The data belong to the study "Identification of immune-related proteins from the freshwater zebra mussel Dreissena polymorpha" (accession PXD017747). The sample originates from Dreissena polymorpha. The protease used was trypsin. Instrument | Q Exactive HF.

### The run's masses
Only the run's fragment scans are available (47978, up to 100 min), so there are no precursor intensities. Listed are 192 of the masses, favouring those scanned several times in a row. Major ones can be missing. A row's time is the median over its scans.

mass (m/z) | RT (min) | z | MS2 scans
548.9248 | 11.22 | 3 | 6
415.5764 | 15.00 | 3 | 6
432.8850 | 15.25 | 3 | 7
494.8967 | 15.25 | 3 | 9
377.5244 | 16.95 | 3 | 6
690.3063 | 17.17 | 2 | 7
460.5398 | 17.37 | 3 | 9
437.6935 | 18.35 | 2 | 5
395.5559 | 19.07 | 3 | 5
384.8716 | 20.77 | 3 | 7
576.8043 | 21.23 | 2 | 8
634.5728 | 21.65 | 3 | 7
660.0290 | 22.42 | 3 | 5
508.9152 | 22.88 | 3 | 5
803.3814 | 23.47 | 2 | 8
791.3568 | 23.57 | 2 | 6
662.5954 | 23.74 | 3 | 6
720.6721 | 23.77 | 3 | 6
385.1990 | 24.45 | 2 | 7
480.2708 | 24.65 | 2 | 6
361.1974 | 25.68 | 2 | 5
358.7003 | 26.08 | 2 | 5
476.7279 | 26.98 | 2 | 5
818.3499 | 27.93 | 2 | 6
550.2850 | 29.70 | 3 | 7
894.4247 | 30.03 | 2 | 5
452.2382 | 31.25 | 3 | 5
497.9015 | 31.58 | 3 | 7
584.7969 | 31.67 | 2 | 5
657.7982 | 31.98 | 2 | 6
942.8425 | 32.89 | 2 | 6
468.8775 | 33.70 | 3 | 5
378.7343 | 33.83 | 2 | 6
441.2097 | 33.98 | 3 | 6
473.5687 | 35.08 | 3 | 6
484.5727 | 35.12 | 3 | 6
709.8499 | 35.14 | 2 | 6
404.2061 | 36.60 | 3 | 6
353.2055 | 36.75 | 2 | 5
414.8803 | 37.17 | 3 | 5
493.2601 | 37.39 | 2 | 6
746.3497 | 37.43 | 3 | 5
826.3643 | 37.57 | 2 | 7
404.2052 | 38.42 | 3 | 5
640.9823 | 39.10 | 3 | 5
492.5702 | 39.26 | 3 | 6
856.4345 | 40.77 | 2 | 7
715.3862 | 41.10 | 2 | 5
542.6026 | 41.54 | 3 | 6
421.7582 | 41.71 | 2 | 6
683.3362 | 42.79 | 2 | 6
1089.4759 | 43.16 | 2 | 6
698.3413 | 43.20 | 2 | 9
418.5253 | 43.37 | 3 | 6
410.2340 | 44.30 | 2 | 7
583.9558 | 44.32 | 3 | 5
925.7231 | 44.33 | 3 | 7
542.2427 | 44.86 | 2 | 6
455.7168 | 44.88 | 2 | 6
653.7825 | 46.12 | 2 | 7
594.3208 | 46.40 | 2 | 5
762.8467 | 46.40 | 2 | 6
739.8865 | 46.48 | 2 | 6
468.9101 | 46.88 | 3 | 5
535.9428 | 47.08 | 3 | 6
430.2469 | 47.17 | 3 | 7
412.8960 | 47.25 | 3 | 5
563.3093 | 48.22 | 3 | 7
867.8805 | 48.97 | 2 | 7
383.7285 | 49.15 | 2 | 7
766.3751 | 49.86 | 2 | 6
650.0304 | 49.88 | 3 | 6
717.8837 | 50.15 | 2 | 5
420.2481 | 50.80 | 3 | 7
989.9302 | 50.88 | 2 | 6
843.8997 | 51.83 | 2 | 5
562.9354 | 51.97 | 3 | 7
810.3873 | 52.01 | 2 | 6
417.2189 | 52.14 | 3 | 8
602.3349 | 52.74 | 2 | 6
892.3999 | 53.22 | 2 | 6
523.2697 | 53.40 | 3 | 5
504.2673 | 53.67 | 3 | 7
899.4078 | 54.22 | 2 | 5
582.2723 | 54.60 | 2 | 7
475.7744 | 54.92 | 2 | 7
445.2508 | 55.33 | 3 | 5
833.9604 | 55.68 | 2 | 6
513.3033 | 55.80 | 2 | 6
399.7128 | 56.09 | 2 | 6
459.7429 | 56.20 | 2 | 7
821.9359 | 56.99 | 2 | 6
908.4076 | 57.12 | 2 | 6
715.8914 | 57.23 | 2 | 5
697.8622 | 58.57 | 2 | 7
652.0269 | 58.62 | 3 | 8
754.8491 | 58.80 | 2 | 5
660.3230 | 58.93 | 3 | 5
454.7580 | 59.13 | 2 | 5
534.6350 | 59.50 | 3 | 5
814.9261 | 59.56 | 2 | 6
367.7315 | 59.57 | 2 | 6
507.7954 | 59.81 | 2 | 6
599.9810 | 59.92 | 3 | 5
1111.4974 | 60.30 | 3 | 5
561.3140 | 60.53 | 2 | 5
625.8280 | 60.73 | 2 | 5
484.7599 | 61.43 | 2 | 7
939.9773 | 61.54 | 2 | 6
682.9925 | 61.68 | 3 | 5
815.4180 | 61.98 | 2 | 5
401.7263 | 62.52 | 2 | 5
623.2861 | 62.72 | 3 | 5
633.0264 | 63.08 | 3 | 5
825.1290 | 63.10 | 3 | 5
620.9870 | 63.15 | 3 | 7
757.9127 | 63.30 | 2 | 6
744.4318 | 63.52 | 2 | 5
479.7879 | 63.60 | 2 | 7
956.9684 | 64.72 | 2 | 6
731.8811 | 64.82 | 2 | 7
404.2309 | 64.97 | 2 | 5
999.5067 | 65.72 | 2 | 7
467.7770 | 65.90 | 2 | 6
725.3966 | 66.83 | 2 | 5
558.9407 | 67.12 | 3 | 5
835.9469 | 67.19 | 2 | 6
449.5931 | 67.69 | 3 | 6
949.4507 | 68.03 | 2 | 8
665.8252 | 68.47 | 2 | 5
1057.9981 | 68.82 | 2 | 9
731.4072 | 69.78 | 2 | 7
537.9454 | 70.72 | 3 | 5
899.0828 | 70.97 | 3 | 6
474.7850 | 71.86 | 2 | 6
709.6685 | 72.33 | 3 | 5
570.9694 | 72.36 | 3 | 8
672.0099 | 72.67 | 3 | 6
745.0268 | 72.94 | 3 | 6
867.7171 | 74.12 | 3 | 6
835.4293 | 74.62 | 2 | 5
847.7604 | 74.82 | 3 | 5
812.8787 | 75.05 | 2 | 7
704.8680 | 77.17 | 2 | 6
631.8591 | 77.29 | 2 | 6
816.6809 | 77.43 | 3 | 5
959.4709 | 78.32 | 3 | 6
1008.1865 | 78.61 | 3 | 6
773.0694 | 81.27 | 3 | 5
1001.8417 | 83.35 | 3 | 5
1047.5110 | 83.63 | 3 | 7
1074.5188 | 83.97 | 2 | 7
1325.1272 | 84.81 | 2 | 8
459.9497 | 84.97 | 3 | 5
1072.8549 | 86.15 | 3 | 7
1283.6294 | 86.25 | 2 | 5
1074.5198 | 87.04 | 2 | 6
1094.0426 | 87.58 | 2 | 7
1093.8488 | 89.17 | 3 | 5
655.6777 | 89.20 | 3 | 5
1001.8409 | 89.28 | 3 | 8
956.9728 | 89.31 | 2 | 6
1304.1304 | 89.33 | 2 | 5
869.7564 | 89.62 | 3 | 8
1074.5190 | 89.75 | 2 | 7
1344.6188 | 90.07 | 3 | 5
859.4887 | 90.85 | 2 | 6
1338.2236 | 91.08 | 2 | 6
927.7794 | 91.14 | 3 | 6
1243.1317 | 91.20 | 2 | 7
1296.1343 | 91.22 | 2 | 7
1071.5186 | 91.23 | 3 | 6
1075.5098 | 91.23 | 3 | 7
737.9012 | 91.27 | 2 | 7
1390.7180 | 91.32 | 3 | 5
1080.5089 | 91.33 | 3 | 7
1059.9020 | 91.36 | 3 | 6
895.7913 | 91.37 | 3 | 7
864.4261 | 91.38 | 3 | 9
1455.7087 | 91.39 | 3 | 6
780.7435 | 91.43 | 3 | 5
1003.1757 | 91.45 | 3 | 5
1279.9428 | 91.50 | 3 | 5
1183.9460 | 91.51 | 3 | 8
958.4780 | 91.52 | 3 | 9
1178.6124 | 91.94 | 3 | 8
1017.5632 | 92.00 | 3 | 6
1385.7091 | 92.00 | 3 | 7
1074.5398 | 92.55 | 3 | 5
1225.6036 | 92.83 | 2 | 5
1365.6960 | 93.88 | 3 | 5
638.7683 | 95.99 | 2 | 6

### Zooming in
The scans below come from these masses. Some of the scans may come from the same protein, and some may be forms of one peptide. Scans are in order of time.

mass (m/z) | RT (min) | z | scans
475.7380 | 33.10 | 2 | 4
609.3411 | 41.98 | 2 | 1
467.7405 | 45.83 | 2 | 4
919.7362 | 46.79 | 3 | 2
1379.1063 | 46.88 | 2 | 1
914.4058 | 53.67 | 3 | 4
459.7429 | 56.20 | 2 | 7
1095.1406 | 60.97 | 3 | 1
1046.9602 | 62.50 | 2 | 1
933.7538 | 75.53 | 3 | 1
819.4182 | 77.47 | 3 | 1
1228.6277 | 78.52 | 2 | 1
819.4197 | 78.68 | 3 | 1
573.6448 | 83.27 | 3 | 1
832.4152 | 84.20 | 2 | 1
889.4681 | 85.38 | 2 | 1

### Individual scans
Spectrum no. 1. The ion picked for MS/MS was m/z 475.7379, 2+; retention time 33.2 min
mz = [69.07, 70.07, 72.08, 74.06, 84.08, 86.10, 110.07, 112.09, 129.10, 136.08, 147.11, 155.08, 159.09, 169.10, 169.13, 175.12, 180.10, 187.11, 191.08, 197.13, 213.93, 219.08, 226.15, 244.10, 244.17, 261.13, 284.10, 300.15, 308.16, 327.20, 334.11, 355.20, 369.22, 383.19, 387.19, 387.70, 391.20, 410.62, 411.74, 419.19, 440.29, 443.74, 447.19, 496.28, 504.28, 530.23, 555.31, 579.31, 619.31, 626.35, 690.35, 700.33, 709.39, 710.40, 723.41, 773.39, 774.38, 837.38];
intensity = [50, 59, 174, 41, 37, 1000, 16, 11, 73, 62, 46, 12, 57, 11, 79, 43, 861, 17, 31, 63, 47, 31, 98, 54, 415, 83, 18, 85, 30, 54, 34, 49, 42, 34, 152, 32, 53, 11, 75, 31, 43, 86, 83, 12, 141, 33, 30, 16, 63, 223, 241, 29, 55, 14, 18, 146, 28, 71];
Interpreted peaks:
147.11	y1
244.17	y2
391.20	y3
504.28	y4
619.31	y5
690.35	y6
837.38	y7
419.19	y7²⁺
261.13	b2
447.19	b4
129.10	y1-H2O
226.15	y2-H2O
327.20	y3-CH4SO
440.29	y4-CH4SO
626.35	y6-CH4SO
773.39	y7-CH4SO
387.19	y7-CH4SO²⁺
197.13	b2-CH4SO
383.19	b4-CH4SO
496.28	b5-CH4SO
443.74	precursor-CH4SO²⁺
191.08	int. M(+15.99)A-CO
219.08	int. M(+15.99)A
300.15	int. ADL
334.11	int. M(+15.99)AD
70.07	imm(P)
84.08	imm(K-NH3)
86.10	imm(L/I)
Proposed peptides: {"IM(+15.99)ADLM(+15.99)PK": "99%"}
Source protein: Uncharacterized protein (DPMN_108189, A0A9D4QKP6)

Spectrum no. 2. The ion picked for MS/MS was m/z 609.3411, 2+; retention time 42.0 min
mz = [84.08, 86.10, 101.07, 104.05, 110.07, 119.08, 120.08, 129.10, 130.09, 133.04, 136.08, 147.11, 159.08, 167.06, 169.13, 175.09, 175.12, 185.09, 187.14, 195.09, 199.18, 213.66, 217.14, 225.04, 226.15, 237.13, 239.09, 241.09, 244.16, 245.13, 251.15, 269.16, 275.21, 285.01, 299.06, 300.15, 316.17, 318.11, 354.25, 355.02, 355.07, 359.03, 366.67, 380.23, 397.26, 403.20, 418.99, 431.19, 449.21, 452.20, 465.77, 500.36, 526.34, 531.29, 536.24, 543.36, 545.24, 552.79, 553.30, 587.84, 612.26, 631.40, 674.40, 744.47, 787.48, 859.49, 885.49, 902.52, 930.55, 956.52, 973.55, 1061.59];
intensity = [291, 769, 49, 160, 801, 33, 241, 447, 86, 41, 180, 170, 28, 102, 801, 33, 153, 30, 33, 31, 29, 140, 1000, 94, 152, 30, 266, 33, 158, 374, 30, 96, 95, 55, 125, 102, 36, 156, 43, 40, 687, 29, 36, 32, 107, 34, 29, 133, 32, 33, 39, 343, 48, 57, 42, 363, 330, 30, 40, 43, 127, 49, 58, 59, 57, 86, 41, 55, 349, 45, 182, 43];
Interpreted peaks:
147.11	y1
275.21	y2
543.36	y4
674.40	y5
787.48	y6
973.55	y8
552.79	y9²⁺
245.13	b2
316.17	b3
431.19	b4
129.10	y1-H2O
130.09	y1-NH3
526.34	y4-NH3
885.49	y7-NH3
956.52	y8-NH3
217.14	a2
403.20	a4
300.15	int. ADL
318.11	int. MAD
397.26	int. PK(+43.01)K
84.08	imm(K-NH3)
86.10	imm(L/I)
104.05	imm(M)
Proposed peptides: {"IMADLMPK(+43.01)KK": "85%"}
Source protein: Uncharacterized protein (DPMN_108189, A0A9D4QKP6)

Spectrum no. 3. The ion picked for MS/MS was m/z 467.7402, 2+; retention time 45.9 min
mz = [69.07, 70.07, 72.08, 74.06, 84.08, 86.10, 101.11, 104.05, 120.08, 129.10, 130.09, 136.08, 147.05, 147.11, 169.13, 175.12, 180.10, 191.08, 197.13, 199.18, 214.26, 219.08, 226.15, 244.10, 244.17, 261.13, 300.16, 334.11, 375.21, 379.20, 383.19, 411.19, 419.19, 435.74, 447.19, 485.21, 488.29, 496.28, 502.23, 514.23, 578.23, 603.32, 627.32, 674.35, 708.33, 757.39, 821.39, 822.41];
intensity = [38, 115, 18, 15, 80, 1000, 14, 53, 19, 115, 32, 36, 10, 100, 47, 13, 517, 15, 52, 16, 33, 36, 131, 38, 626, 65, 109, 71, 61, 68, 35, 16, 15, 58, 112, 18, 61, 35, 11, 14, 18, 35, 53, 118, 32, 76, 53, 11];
Compared with scan 1, this peptide measures about 16.00 Da lighter. Recurring here: scan 1's b2, b4, y1 and y2. Moved by the same mass: that scan's y3 to 375.21, y4 to 488.29, y5 to 603.32, y6 to 674.35, y7 to 821.39.
Interpreted peaks:
147.11	y1
244.17	y2
375.21	y3
488.29	y4
603.32	y5
674.35	y6
821.39	y7
411.19	y7²⁺
261.13	b2
447.19	b4
129.10	y1-H2O
130.09	y1-NH3
226.15	y2-H2O
757.39	y7-CH4SO
379.20	y7-CH4SO²⁺
197.13	b2-CH4SO
383.19	b4-CH4SO
496.28	b5-CH4SO
627.32	b6-CH4SO
419.19	a4
435.74	precursor-CH4SO²⁺
191.08	int. M(+15.99)A-CO
219.08	int. M(+15.99)A
300.16	int. ADL
334.11	int. M(+15.99)AD
70.07	imm(P)
84.08	imm(K-NH3)
86.10	imm(L/I)
101.11	imm(K)
104.05	imm(M)
Proposed peptides: {"IM(+15.99)ADLMPK": "99%"}
Source protein: Uncharacterized protein (DPMN_108189, A0A9D4QKP6)

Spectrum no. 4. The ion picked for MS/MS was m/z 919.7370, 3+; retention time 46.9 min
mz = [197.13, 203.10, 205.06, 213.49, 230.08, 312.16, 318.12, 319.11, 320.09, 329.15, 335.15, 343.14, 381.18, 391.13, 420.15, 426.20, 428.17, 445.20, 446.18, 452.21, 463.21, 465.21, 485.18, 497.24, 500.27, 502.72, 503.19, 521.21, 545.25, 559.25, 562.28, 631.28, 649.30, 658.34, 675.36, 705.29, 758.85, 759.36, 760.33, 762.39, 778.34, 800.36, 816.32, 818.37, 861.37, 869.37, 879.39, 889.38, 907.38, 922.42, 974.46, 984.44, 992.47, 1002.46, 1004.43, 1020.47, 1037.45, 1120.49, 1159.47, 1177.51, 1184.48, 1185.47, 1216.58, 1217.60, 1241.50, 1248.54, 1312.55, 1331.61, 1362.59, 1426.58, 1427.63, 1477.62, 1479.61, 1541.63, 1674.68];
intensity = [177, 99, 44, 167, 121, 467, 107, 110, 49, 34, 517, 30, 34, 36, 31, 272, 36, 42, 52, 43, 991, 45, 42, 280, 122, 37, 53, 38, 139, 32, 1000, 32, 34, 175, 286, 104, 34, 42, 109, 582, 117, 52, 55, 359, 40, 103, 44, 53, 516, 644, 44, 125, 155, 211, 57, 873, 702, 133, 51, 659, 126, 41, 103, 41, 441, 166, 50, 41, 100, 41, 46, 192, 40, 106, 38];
Interpreted peaks:
335.15	y2
463.21	y3
562.28	y4
675.36	y5
762.39	y6
922.42	y7
1037.45	y8
1184.48	y9
1241.50	y10
1312.55	y11
1426.58	y12
1541.63	y13
869.37	y15²⁺
203.10	b2
420.15	b4
521.21	b5
649.30	b6
778.34	b7
907.38	b8
1020.47	b9
559.25	b10²⁺
1216.58	b11
1331.61	b12
758.85	b14²⁺
318.12	y2-NH3
445.20	y3-H2O
446.18	y3-NH3
545.25	y4-NH3
658.34	y5-NH3
1120.49	y9-CH4SO
1177.51	y10-CH4SO
1248.54	y11-CH4SO
1362.59	y12-CH4SO
705.29	y12-NH3²⁺
503.19	b5-H2O
631.28	b6-H2O
760.33	b7-H2O
889.38	b8-H2O
1002.46	b9-H2O
1427.63	b13-H2O
879.39	a8
992.47	a9
197.13	int. PV
205.06	int. GM(+15.99)
230.08	int. DN
312.16	int. PVD
319.11	int. TC(+57.02)G
320.09	int. GM(+15.99)D
329.15	int. VDN
391.13	int. AGM(+15.99)D
426.20	int. PVDN
497.24	int. PVDNA
500.27	int. KEEI
759.36	b14²⁺ iso1
Proposed peptides: {"TTC(+57.02)GTKEEIPVDNAGM(+15.99)DC(+57.02)SIVQC(+57.02)R": "99%"}
Source protein: Uncharacterized protein (DPMN_108189, A0A9D4QKP6)

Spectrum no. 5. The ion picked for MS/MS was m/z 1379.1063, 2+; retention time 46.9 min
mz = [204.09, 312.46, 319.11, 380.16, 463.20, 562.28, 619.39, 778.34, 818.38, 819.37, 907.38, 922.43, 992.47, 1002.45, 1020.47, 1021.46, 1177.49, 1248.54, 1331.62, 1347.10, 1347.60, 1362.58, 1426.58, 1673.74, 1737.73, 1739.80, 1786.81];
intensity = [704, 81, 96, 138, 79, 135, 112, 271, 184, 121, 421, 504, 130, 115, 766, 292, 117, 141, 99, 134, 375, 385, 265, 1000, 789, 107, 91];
Same neutral mass as scan 4, at another charge and at about the same time. The peaks in common include that scan's b7, b8, b9, b12, y3, y4, y7 and y12.
Interpreted peaks:
463.20	y3
562.28	y4
922.43	y7
1426.58	y12
1737.73	y15
778.34	b7
907.38	b8
1020.47	b9
1331.62	b12
1248.54	y11-CH4SO
1362.58	y12-CH4SO
1673.74	y15-CH4SO
1786.81	y16-CH4SO
1002.45	b9-H2O
992.47	a9
1347.10	precursor-CH4SO²⁺
319.11	int. TC(+57.02)G
1347.60	precursor-CH4SO²⁺ iso1
Proposed peptides: {"TTC(+57.02)GTKEEIPVDNAGM(+15.99)DC(+57.02)SIVQC(+57.02)R": "90%"}
Source protein: Uncharacterized protein (DPMN_108189, A0A9D4QKP6)

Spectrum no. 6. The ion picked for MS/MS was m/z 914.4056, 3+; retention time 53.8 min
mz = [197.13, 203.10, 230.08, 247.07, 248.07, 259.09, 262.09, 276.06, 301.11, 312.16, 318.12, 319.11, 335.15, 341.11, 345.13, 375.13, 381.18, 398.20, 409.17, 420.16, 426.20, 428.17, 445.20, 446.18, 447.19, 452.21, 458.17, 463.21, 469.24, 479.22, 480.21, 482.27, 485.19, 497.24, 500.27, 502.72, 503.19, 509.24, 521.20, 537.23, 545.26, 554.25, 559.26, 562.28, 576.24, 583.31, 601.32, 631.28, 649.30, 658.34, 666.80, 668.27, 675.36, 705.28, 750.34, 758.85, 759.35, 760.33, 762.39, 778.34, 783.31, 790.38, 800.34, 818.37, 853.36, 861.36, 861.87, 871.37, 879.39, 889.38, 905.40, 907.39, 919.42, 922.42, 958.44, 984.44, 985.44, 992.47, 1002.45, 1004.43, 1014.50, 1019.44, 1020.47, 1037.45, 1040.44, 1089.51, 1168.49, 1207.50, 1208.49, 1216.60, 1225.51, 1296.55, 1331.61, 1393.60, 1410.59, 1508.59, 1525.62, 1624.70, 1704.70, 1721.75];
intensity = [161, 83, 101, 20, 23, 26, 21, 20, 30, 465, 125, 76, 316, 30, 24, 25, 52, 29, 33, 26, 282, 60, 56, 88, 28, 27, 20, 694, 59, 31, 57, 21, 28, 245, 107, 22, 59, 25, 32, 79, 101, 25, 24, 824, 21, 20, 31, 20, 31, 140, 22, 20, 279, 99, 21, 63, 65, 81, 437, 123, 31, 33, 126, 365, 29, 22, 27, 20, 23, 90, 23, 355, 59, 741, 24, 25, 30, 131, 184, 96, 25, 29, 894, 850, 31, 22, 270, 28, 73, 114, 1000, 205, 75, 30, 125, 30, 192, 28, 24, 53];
Relative to scan 4, this peptide measures about 15.99 Da lighter. Recurring here: scan 4's b14²⁺, y2, y3, y4, y5, y6, y7 and y8. Shifted by that mass: scan 4's y9 to 1168.49, y10 to 1225.51, y11 to 1296.55, y12 to 1410.59, y13 to 1525.62.
Interpreted peaks:
335.15	y2
463.21	y3
562.28	y4
675.36	y5
762.39	y6
922.42	y7
1037.45	y8
1168.49	y9
1225.51	y10
1296.55	y11
1410.59	y12
1525.62	y13
1624.70	y14
1721.75	y15
861.36	y15²⁺
203.10	b2
420.16	b4
521.20	b5
649.30	b6
778.34	b7
907.39	b8
1020.47	b9
559.26	b10²⁺
1216.60	b11
1331.61	b12
758.85	b14²⁺
318.12	y2-NH3
445.20	y3-H2O
446.18	y3-NH3
545.26	y4-NH3
658.34	y5-NH3
905.40	y7-NH3
1019.44	y8-H2O
576.24	y9-NH3²⁺
1207.50	y10-H2O
1208.49	y10-NH3
1508.59	y13-NH3
1704.70	y15-NH3
345.13	b3-H2O
503.19	b5-H2O
631.28	b6-H2O
760.33	b7-H2O
889.38	b8-H2O
1002.45	b9-H2O
750.34	b14-NH3²⁺
879.39	a8
992.47	a9
197.13	int. PV
230.08	int. DN
247.07	int. MD
248.07	int. C(+57.02)S
259.09	int. EE
262.09	int. TC(+57.02)
276.06	int. DC(+57.02)
312.16	int. PVD
319.11	int. TC(+57.02)G
375.13	int. AGMD
426.20	int. PVDN
497.24	int. PVDNA
500.27	int. KEEI
554.25	int. PVDNAG
759.35	b14²⁺ iso1
861.87	y15²⁺ iso1
Proposed peptides: {"TTC(+57.02)GTKEEIPVDNAGMDC(+57.02)SIVQC(+57.02)R": "99%"}
Source protein: Uncharacterized protein (DPMN_108189, A0A9D4QKP6)

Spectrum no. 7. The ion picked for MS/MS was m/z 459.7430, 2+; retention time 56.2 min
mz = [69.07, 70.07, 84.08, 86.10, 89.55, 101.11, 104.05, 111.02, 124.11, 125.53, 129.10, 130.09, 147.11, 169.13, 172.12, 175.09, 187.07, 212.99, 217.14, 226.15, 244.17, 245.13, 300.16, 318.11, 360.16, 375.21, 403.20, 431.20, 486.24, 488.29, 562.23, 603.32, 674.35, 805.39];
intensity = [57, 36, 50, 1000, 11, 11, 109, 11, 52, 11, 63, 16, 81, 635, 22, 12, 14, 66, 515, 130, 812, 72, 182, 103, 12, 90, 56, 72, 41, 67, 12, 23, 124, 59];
Relative to scan 3, this peptide measures about 15.99 Da lighter. Recurring here: scan 3's y1, y2, y3, y4, y5 and y6. Moved by the same mass, divided by the ion's charge: that scan's b2 to 245.13, b4 to 431.20, y7 to 805.39, y7²⁺ to 403.20.
Interpreted peaks:
147.11	y1
244.17	y2
375.21	y3
488.29	y4
603.32	y5
674.35	y6
805.39	y7
403.20	y7²⁺
245.13	b2
431.20	b4
129.10	y1-H2O
130.09	y1-NH3
226.15	y2-H2O
217.14	a2
187.07	int. AD
300.16	int. ADL
318.11	int. MAD
360.16	int. DLM
70.07	imm(P)
84.08	imm(K-NH3)
86.10	imm(L/I)
101.11	imm(K)
104.05	imm(M)
Proposed peptides: {"IMADLMPK": "99%"}
Source protein: Uncharacterized protein (DPMN_108189, A0A9D4QKP6)

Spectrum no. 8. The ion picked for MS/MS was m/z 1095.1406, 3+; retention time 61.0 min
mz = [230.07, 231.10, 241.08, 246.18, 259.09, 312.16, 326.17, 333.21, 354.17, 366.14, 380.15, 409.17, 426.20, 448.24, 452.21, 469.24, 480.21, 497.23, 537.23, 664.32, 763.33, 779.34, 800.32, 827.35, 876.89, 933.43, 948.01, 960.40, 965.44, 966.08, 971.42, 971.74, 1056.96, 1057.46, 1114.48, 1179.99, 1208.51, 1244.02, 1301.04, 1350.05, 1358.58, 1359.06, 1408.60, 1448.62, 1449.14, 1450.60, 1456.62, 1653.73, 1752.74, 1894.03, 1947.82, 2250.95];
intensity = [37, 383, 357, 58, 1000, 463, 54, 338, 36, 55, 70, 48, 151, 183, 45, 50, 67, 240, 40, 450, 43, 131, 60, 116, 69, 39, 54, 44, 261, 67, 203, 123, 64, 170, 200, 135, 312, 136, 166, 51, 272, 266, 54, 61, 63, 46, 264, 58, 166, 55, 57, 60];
Interpreted peaks:
246.18	y2
333.21	y3
448.24	y4
664.32	y6
779.34	y7
965.44	y9
763.33	y13²⁺
1653.73	y14
827.35	y14²⁺
876.89	y15²⁺
933.43	y16²⁺
1056.96	y18²⁺
1114.48	y19²⁺
1179.99	y20²⁺
1208.51	y21²⁺
1244.02	y22²⁺
1301.04	y23²⁺
1358.58	y24²⁺
1456.62	y26²⁺
259.09	b2
1350.05	y24-NH3²⁺
241.08	b2-H2O
354.17	b3-H2O
231.10	a2
312.16	int. PVD
426.20	int. PVDN
497.23	int. PVDNA
Proposed peptides: {"EEIPVDNAGMDC(+57.02)SIVQC(+57.02)REDSVDSEDSVK": "99%"}
Source protein: Uncharacterized protein (DPMN_108189, A0A9D4QKP6)

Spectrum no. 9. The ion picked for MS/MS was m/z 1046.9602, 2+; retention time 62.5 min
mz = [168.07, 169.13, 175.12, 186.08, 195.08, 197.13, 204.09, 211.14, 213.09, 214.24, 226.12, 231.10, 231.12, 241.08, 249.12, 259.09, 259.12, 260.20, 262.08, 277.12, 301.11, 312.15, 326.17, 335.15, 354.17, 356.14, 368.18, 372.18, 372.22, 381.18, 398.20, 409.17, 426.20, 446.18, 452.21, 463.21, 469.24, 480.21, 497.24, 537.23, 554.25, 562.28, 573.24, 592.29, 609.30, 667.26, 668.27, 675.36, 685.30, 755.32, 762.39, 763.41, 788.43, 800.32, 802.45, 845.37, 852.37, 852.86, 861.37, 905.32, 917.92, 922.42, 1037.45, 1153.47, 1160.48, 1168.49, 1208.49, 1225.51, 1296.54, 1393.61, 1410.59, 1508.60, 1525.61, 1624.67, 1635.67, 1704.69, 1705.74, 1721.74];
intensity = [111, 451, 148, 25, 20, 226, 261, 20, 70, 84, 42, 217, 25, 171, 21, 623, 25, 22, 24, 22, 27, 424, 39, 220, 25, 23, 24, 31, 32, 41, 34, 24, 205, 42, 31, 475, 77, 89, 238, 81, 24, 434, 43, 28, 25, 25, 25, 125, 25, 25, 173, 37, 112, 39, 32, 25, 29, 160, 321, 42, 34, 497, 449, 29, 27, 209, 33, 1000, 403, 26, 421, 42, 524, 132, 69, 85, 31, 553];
Against scan 6, this peptide measures about 648.29 Da lighter. The peaks in common include scan 6's y9, y10, y11, y12, y13, y14, y15 and y15²⁺. Moved by the same mass: that scan's b8 to 259.09 (b2 here), b9 to 372.18 (b3 here).
Interpreted peaks:
175.12	y1
335.15	y2
463.21	y3
562.28	y4
675.36	y5
762.39	y6
922.42	y7
1037.45	y8
1168.49	y9
1225.51	y10
1296.54	y11
1410.59	y12
1525.61	y13
1624.67	y14
1721.74	y15
861.37	y15²⁺
917.92	y16²⁺
259.09	b2
372.18	b3
446.18	y3-NH3
1208.49	y10-NH3
1508.60	y13-NH3
852.37	y15-H2O²⁺
852.86	y15-NH3²⁺
241.08	b2-H2O
354.17	b3-H2O
231.10	a2
169.13	int. PV-CO
197.13	int. PV
211.14	int. IP
301.11	int. DNA
312.15	int. PVD
426.20	int. PVDN
497.24	int. PVDNA
Proposed peptides: {"EEIPVDNAGMDC(+57.02)SIVQC(+57.02)R": "99%"}
Source protein: Uncharacterized protein (DPMN_108189, A0A9D4QKP6)

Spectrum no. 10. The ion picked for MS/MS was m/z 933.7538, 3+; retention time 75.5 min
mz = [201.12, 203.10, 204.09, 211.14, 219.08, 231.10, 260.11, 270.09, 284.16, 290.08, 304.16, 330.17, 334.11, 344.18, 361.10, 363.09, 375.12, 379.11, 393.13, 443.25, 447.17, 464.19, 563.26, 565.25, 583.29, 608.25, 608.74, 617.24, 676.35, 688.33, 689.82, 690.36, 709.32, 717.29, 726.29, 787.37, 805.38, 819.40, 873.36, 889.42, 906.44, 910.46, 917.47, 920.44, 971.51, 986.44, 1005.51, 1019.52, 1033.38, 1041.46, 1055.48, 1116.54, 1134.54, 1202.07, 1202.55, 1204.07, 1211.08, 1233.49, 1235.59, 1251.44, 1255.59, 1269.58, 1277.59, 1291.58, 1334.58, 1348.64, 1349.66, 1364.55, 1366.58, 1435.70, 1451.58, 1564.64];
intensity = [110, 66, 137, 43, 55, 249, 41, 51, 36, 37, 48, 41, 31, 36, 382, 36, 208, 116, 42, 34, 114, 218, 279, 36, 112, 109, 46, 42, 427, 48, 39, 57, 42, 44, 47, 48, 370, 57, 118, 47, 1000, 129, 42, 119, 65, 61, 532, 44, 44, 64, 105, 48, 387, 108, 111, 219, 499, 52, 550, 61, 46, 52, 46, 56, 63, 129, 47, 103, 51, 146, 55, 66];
Interpreted peaks: none made
Proposed peptides: no confident match

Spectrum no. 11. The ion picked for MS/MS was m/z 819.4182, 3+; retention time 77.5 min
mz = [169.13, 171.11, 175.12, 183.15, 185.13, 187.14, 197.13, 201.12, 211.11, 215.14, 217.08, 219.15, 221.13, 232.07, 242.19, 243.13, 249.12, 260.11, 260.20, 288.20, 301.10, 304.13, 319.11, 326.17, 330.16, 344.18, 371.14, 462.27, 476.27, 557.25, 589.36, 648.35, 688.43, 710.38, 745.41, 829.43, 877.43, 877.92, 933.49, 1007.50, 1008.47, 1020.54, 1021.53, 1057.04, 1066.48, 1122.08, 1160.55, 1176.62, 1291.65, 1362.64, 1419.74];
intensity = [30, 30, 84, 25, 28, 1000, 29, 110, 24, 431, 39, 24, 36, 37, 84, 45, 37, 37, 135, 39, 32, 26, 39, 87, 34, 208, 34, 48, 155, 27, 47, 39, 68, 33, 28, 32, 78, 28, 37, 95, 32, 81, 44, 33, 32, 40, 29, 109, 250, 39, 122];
Interpreted peaks:
260.20	y2
476.27	y4
589.36	y5
688.43	y6
1020.54	y9
1176.62	y11
1291.65	y12
1419.74	y13
710.38	y13²⁺
1007.50	y18²⁺
1057.04	y19²⁺
215.14	b2
344.18	b3
242.19	y2-H2O
197.13	b2-H2O
326.17	b3-H2O
187.14	a2
201.12	int. IS
217.08	int. SE
232.07	int. C(+57.02)A
243.13	int. LE
260.11	int. VC(+57.02)
301.10	int. C(+57.02)AS-H2O
319.11	int. C(+57.02)AS
330.16	int. ISE
Proposed peptides: {"TLEVC(+57.02)ASYLKDGVSNMVISEIK": "99%"}
Source protein: Uncharacterized protein (DPMN_108189, A0A9D4QKP6)

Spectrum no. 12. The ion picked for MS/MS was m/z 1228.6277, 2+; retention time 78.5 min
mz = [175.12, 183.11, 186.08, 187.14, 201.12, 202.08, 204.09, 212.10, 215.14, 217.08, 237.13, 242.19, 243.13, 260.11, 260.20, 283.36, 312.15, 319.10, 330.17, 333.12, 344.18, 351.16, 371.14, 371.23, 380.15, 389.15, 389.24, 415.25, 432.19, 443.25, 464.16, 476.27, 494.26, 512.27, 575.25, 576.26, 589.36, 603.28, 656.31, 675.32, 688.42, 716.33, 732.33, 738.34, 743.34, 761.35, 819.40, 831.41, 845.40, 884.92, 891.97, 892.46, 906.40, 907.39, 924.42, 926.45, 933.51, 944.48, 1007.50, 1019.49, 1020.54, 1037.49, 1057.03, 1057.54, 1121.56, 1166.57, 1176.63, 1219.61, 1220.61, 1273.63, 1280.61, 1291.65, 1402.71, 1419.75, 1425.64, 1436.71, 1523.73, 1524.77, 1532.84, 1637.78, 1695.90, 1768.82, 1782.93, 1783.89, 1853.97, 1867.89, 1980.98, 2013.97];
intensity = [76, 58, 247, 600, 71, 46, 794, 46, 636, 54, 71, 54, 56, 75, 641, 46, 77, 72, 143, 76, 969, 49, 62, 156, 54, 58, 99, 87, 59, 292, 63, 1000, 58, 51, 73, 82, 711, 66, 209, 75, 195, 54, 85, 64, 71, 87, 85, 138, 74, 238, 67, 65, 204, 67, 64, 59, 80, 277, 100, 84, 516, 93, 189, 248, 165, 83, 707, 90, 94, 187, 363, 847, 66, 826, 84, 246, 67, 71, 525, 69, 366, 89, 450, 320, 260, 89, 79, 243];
The same neutral mass as scan 11, at another charge. The peaks in common include scan 11's y5, y6, y9, y11, y12, y13, y18²⁺ and y19²⁺.
Interpreted peaks:
260.20	y2
389.24	y3
476.27	y4
589.36	y5
688.42	y6
933.51	y8
1020.54	y9
1176.63	y11
1291.65	y12
1419.75	y13
1532.84	y14
1695.90	y15
1782.93	y16
891.97	y16²⁺
1853.97	y17
1007.50	y18²⁺
1057.03	y19²⁺
1121.56	y20²⁺
215.14	b2
344.18	b3
443.25	b4
603.28	b5
761.35	b7
924.42	b8
1037.49	b9
1280.61	b11
1436.71	b13
1523.73	b14
1637.78	b15
819.40	b15²⁺
1768.82	b16
884.92	b16²⁺
1867.89	b17
1980.98	b18
242.19	y2-H2O
371.23	y3-H2O
1402.71	y13-NH3
656.31	b6-H2O
743.34	b7-H2O
906.40	b8-H2O
1019.49	b9-H2O
187.14	a2
415.25	a4
1219.61	precursor-H2O²⁺
183.11	int. IS-H2O
201.12	int. IS
202.08	int. SN
217.08	int. SE
243.13	int. LE
260.11	int. VC(+57.02)
312.15	int. ISE-H2O
319.10	int. C(+57.02)AS
330.17	int. ISE
333.12	int. SNM
371.14	int. EVC(+57.02)-H2O
389.15	int. EVC(+57.02)
432.19	int. VSNM
Proposed peptides: {"TLEVC(+57.02)ASYLKDGVSNMVISEIK": "99%"}
Source protein: Uncharacterized protein (DPMN_108189, A0A9D4QKP6)

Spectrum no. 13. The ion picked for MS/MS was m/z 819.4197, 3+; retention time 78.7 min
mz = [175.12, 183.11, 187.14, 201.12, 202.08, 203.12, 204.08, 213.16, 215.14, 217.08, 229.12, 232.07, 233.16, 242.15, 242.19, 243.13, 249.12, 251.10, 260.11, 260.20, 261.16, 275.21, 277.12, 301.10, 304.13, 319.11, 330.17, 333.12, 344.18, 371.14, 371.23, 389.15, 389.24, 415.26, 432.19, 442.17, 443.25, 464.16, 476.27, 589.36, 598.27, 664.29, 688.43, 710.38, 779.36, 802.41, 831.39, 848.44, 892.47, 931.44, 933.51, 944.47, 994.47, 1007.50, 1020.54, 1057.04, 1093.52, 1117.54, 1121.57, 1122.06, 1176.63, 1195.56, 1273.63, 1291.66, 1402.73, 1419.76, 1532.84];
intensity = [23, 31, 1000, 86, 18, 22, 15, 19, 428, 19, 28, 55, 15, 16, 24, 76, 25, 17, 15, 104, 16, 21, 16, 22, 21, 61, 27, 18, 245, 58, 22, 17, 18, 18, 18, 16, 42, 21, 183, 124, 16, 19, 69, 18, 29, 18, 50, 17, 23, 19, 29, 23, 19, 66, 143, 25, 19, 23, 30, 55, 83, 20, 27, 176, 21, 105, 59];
Same neutral mass as scan 12, in a different charge state and at about the same time. Shared peaks include scan 12's y9, y11, y12, y13, y14, y18²⁺, y19²⁺ and y20²⁺.
Interpreted peaks:
260.20	y2
389.24	y3
476.27	y4
589.36	y5
688.43	y6
933.51	y8
1020.54	y9
1176.63	y11
1291.66	y12
1419.76	y13
710.38	y13²⁺
1532.84	y14
1007.50	y18²⁺
1057.04	y19²⁺
1121.57	y20²⁺
215.14	b2
344.18	b3
443.25	b4
242.19	y2-H2O
371.23	y3-H2O
1402.73	y13-NH3
187.14	a2
415.26	a4
183.11	int. IS-H2O
201.12	int. IS
202.08	int. SN
204.08	int. C(+57.02)A-CO
213.16	int. VI
217.08	int. SE
229.12	int. EV
232.07	int. C(+57.02)A
243.13	int. LE
251.10	int. SY
260.11	int. VC(+57.02)
301.10	int. C(+57.02)AS-H2O
319.11	int. C(+57.02)AS
330.17	int. ISE
333.12	int. SNM
371.14	int. EVC(+57.02)-H2O
389.15	int. EVC(+57.02)
1122.06	y20²⁺ iso1
Proposed peptides: {"TLEVC(+57.02)ASYLKDGVSNMVISEIK": "99%"}
Source protein: Uncharacterized protein (DPMN_108189, A0A9D4QKP6)

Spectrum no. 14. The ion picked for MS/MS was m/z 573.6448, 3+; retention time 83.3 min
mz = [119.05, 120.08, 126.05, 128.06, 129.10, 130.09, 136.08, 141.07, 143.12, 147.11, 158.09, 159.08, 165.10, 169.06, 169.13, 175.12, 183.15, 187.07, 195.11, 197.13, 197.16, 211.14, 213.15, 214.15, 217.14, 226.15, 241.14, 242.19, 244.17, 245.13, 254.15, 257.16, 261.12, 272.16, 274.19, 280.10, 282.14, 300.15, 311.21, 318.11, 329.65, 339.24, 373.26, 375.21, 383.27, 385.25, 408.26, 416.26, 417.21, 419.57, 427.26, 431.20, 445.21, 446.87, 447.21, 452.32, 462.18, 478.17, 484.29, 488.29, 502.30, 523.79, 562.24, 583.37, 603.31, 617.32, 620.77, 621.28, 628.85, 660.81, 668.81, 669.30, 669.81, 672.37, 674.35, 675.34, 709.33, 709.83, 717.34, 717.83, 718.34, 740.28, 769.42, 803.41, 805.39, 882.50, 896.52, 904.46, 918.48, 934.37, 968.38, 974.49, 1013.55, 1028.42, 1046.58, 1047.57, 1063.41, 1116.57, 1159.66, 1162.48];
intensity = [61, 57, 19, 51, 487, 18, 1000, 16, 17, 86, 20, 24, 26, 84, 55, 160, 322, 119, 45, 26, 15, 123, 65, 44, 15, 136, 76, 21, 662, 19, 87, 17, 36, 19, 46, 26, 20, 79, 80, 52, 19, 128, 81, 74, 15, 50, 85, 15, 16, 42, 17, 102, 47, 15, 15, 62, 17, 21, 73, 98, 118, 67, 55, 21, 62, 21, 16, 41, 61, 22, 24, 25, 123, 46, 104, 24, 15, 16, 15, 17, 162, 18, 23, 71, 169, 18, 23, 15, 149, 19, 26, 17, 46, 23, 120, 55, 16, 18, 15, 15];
Against scan 7, the neutral mass is about 800.44 Da heavier. Recurring here: scan 7's y1, y2, y3, y4, y5, y6 and y7.
Interpreted peaks:
147.11	y1
244.17	y2
375.21	y3
488.29	y4
603.31	y5
674.35	y6
805.39	y7
918.48	y8
1046.58	y9
523.79	y9²⁺
1159.66	y10
628.85	y11²⁺
187.07	b2
300.15	b3
129.10	y1-H2O
130.09	y1-NH3
226.15	y2-H2O
169.06	b2-H2O
282.14	b3-H2O
445.21	b4-H2O
896.52	b8-H2O
159.08	a2
272.16	a3
183.15	int. PI-CO
211.14	int. PI
217.14	int. IM-CO
242.19	int. IK
245.13	int. IM
261.12	int. YP
318.11	int. MAD
339.24	int. PIK
431.20	int. IMAD
452.32	int. PIKI
502.30	int. YPIK
583.37	int. PIKIM
136.08	imm(Y)
Proposed peptides: {"EGIYPIKIMADLMPK": "99%"}
Source protein: Uncharacterized protein (DPMN_108189, A0A9D4QKP6)

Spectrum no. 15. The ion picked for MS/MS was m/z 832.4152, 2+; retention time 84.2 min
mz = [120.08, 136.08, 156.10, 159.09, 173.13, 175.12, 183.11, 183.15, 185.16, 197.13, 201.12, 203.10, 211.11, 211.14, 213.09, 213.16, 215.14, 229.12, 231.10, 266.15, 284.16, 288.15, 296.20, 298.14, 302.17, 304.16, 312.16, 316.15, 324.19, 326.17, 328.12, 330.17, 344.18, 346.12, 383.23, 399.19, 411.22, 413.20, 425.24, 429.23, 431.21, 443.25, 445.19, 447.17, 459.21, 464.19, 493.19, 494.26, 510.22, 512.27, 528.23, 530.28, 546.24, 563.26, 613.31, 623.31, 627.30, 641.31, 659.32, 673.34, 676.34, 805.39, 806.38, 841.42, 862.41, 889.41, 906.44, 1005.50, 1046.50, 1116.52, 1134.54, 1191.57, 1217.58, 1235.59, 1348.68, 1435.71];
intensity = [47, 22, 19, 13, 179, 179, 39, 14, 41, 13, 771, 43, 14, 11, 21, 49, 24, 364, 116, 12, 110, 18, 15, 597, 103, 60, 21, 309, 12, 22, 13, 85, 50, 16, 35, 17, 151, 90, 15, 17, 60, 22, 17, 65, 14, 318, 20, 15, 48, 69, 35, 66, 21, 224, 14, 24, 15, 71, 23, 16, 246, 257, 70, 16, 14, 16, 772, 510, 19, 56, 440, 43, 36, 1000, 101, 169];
Interpreted peaks:
175.12	y1
304.16	y2
464.19	y3
563.26	y4
676.34	y5
805.39	y6
906.44	y7
1005.50	y8
1134.54	y9
1235.59	y10
1348.68	y11
1435.71	y12
229.12	b2
316.15	b3
429.23	b4
530.28	b5
659.32	b6
447.17	y3-NH3
546.24	y4-NH3
889.41	y7-NH3
1217.58	y10-H2O
211.11	b2-H2O
298.14	b3-H2O
411.22	b4-H2O
512.27	b5-H2O
641.31	b6-H2O
201.12	a2
288.15	a3
185.16	int. LV-CO
197.13	int. IT-H2O
203.10	int. TE-CO
213.09	int. TE-H2O
213.16	int. LV
215.14	int. IT
231.10	int. TE
284.16	int. SIT-H2O
302.17	int. SIT
312.16	int. TEV-H2O
326.17	int. ITE-H2O
330.17	int. TEV
344.18	int. ITE
431.21	int. SITE
443.25	int. ITEV
459.21	int. EVTE
Proposed peptides: {"DISITEVTELVC(+57.02)ER": "99%"}
Source protein: Uncharacterized protein (DPMN_108189, A0A9D4QKP6)

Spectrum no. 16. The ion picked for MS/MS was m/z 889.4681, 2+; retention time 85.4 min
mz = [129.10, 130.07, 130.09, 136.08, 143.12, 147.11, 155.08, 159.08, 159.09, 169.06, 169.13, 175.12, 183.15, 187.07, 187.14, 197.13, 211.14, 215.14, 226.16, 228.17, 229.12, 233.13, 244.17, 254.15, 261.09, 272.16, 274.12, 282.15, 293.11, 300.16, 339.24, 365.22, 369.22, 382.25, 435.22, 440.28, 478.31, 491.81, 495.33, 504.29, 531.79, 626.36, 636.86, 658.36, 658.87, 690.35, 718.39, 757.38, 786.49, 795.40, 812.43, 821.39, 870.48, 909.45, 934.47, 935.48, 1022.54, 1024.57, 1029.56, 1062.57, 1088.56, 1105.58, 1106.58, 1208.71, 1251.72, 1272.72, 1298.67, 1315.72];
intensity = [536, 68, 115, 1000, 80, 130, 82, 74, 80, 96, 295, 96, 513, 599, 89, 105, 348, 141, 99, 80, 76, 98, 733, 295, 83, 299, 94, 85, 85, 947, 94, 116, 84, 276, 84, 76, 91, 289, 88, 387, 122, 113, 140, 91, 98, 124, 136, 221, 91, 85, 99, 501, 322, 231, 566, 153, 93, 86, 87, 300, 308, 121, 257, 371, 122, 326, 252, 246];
Against scan 14, this peptide measures about 59.01 Da heavier. Recurring here: scan 14's b2, b3, y1 and y2. Moved by the same mass, divided by the ion's charge: scan 14's y9 to 1105.58, y11²⁺ to 658.36.
Interpreted peaks:
147.11	y1
244.17	y2
504.29	y4
690.35	y6
821.39	y7
934.47	y8
1105.58	y9
1315.72	y11
658.36	y11²⁺
187.07	b2
300.16	b3
129.10	y1-H2O
130.09	y1-NH3
226.16	y2-H2O
440.28	y4-CH4SO
870.48	y8-CH4SO
1298.67	y11-NH3
626.36	y11-CH4SO²⁺
169.06	b2-H2O
282.15	b3-H2O
159.08	a2
272.16	a3
183.15	int. PI-CO
211.14	int. PI
229.12	int. DL
382.25	int. PIK(+43.01)
136.08	imm(Y)
658.87	y11²⁺ iso1
Proposed peptides: {"EGIYPIK(+43.01)IMADLM(+15.99)PK": "85%"}
Source protein: Uncharacterized protein (DPMN_108189, A0A9D4QKP6)

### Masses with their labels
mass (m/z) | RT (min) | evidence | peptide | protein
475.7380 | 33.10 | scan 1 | IM(+15.99)ADLM(+15.99)PK | Uncharacterized protein (A0A9D4QKP6)
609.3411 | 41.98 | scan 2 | IMADLMPK(+43.01)KK | Uncharacterized protein (A0A9D4QKP6)
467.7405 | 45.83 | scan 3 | IM(+15.99)ADLMPK | Uncharacterized protein (A0A9D4QKP6)
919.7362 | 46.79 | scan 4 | TTC(+57.02)GTKEEIPVDNAGM(+15.99)DC(+57.02)SIVQC(+57.02)R | Uncharacterized protein (A0A9D4QKP6)
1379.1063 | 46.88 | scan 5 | TTC(+57.02)GTKEEIPVDNAGM(+15.99)DC(+57.02)SIVQC(+57.02)R | Uncharacterized protein (A0A9D4QKP6)
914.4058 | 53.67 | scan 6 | TTC(+57.02)GTKEEIPVDNAGMDC(+57.02)SIVQC(+57.02)R | Uncharacterized protein (A0A9D4QKP6)
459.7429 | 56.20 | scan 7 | IMADLMPK | Uncharacterized protein (A0A9D4QKP6)
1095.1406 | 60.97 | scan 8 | EEIPVDNAGMDC(+57.02)SIVQC(+57.02)REDSVDSEDSVK | Uncharacterized protein (A0A9D4QKP6)
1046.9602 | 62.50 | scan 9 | EEIPVDNAGMDC(+57.02)SIVQC(+57.02)R | Uncharacterized protein (A0A9D4QKP6)
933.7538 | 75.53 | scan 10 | unknown | -
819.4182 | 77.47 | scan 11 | TLEVC(+57.02)ASYLKDGVSNMVISEIK | Uncharacterized protein (A0A9D4QKP6)
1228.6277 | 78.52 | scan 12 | TLEVC(+57.02)ASYLKDGVSNMVISEIK | Uncharacterized protein (A0A9D4QKP6)
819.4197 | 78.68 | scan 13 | TLEVC(+57.02)ASYLKDGVSNMVISEIK | Uncharacterized protein (A0A9D4QKP6)
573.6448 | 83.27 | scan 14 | EGIYPIKIMADLMPK | Uncharacterized protein (A0A9D4QKP6)
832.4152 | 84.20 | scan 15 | DISITEVTELVC(+57.02)ER | Uncharacterized protein (A0A9D4QKP6)
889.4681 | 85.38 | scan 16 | EGIYPIK(+43.01)IMADLM(+15.99)PK | Uncharacterized protein (A0A9D4QKP6)

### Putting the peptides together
- Scans 1, 2, 3, 4, 5, 6, 7, 8, 9, 11, 12, 13, 14, 15 and 16: 8 peptides of Uncharacterized protein (DPMN_108189, A0A9D4QKP6). These scans cover residues 723-744, 826-860, 870-883 and 896-912 of its 1010 residues.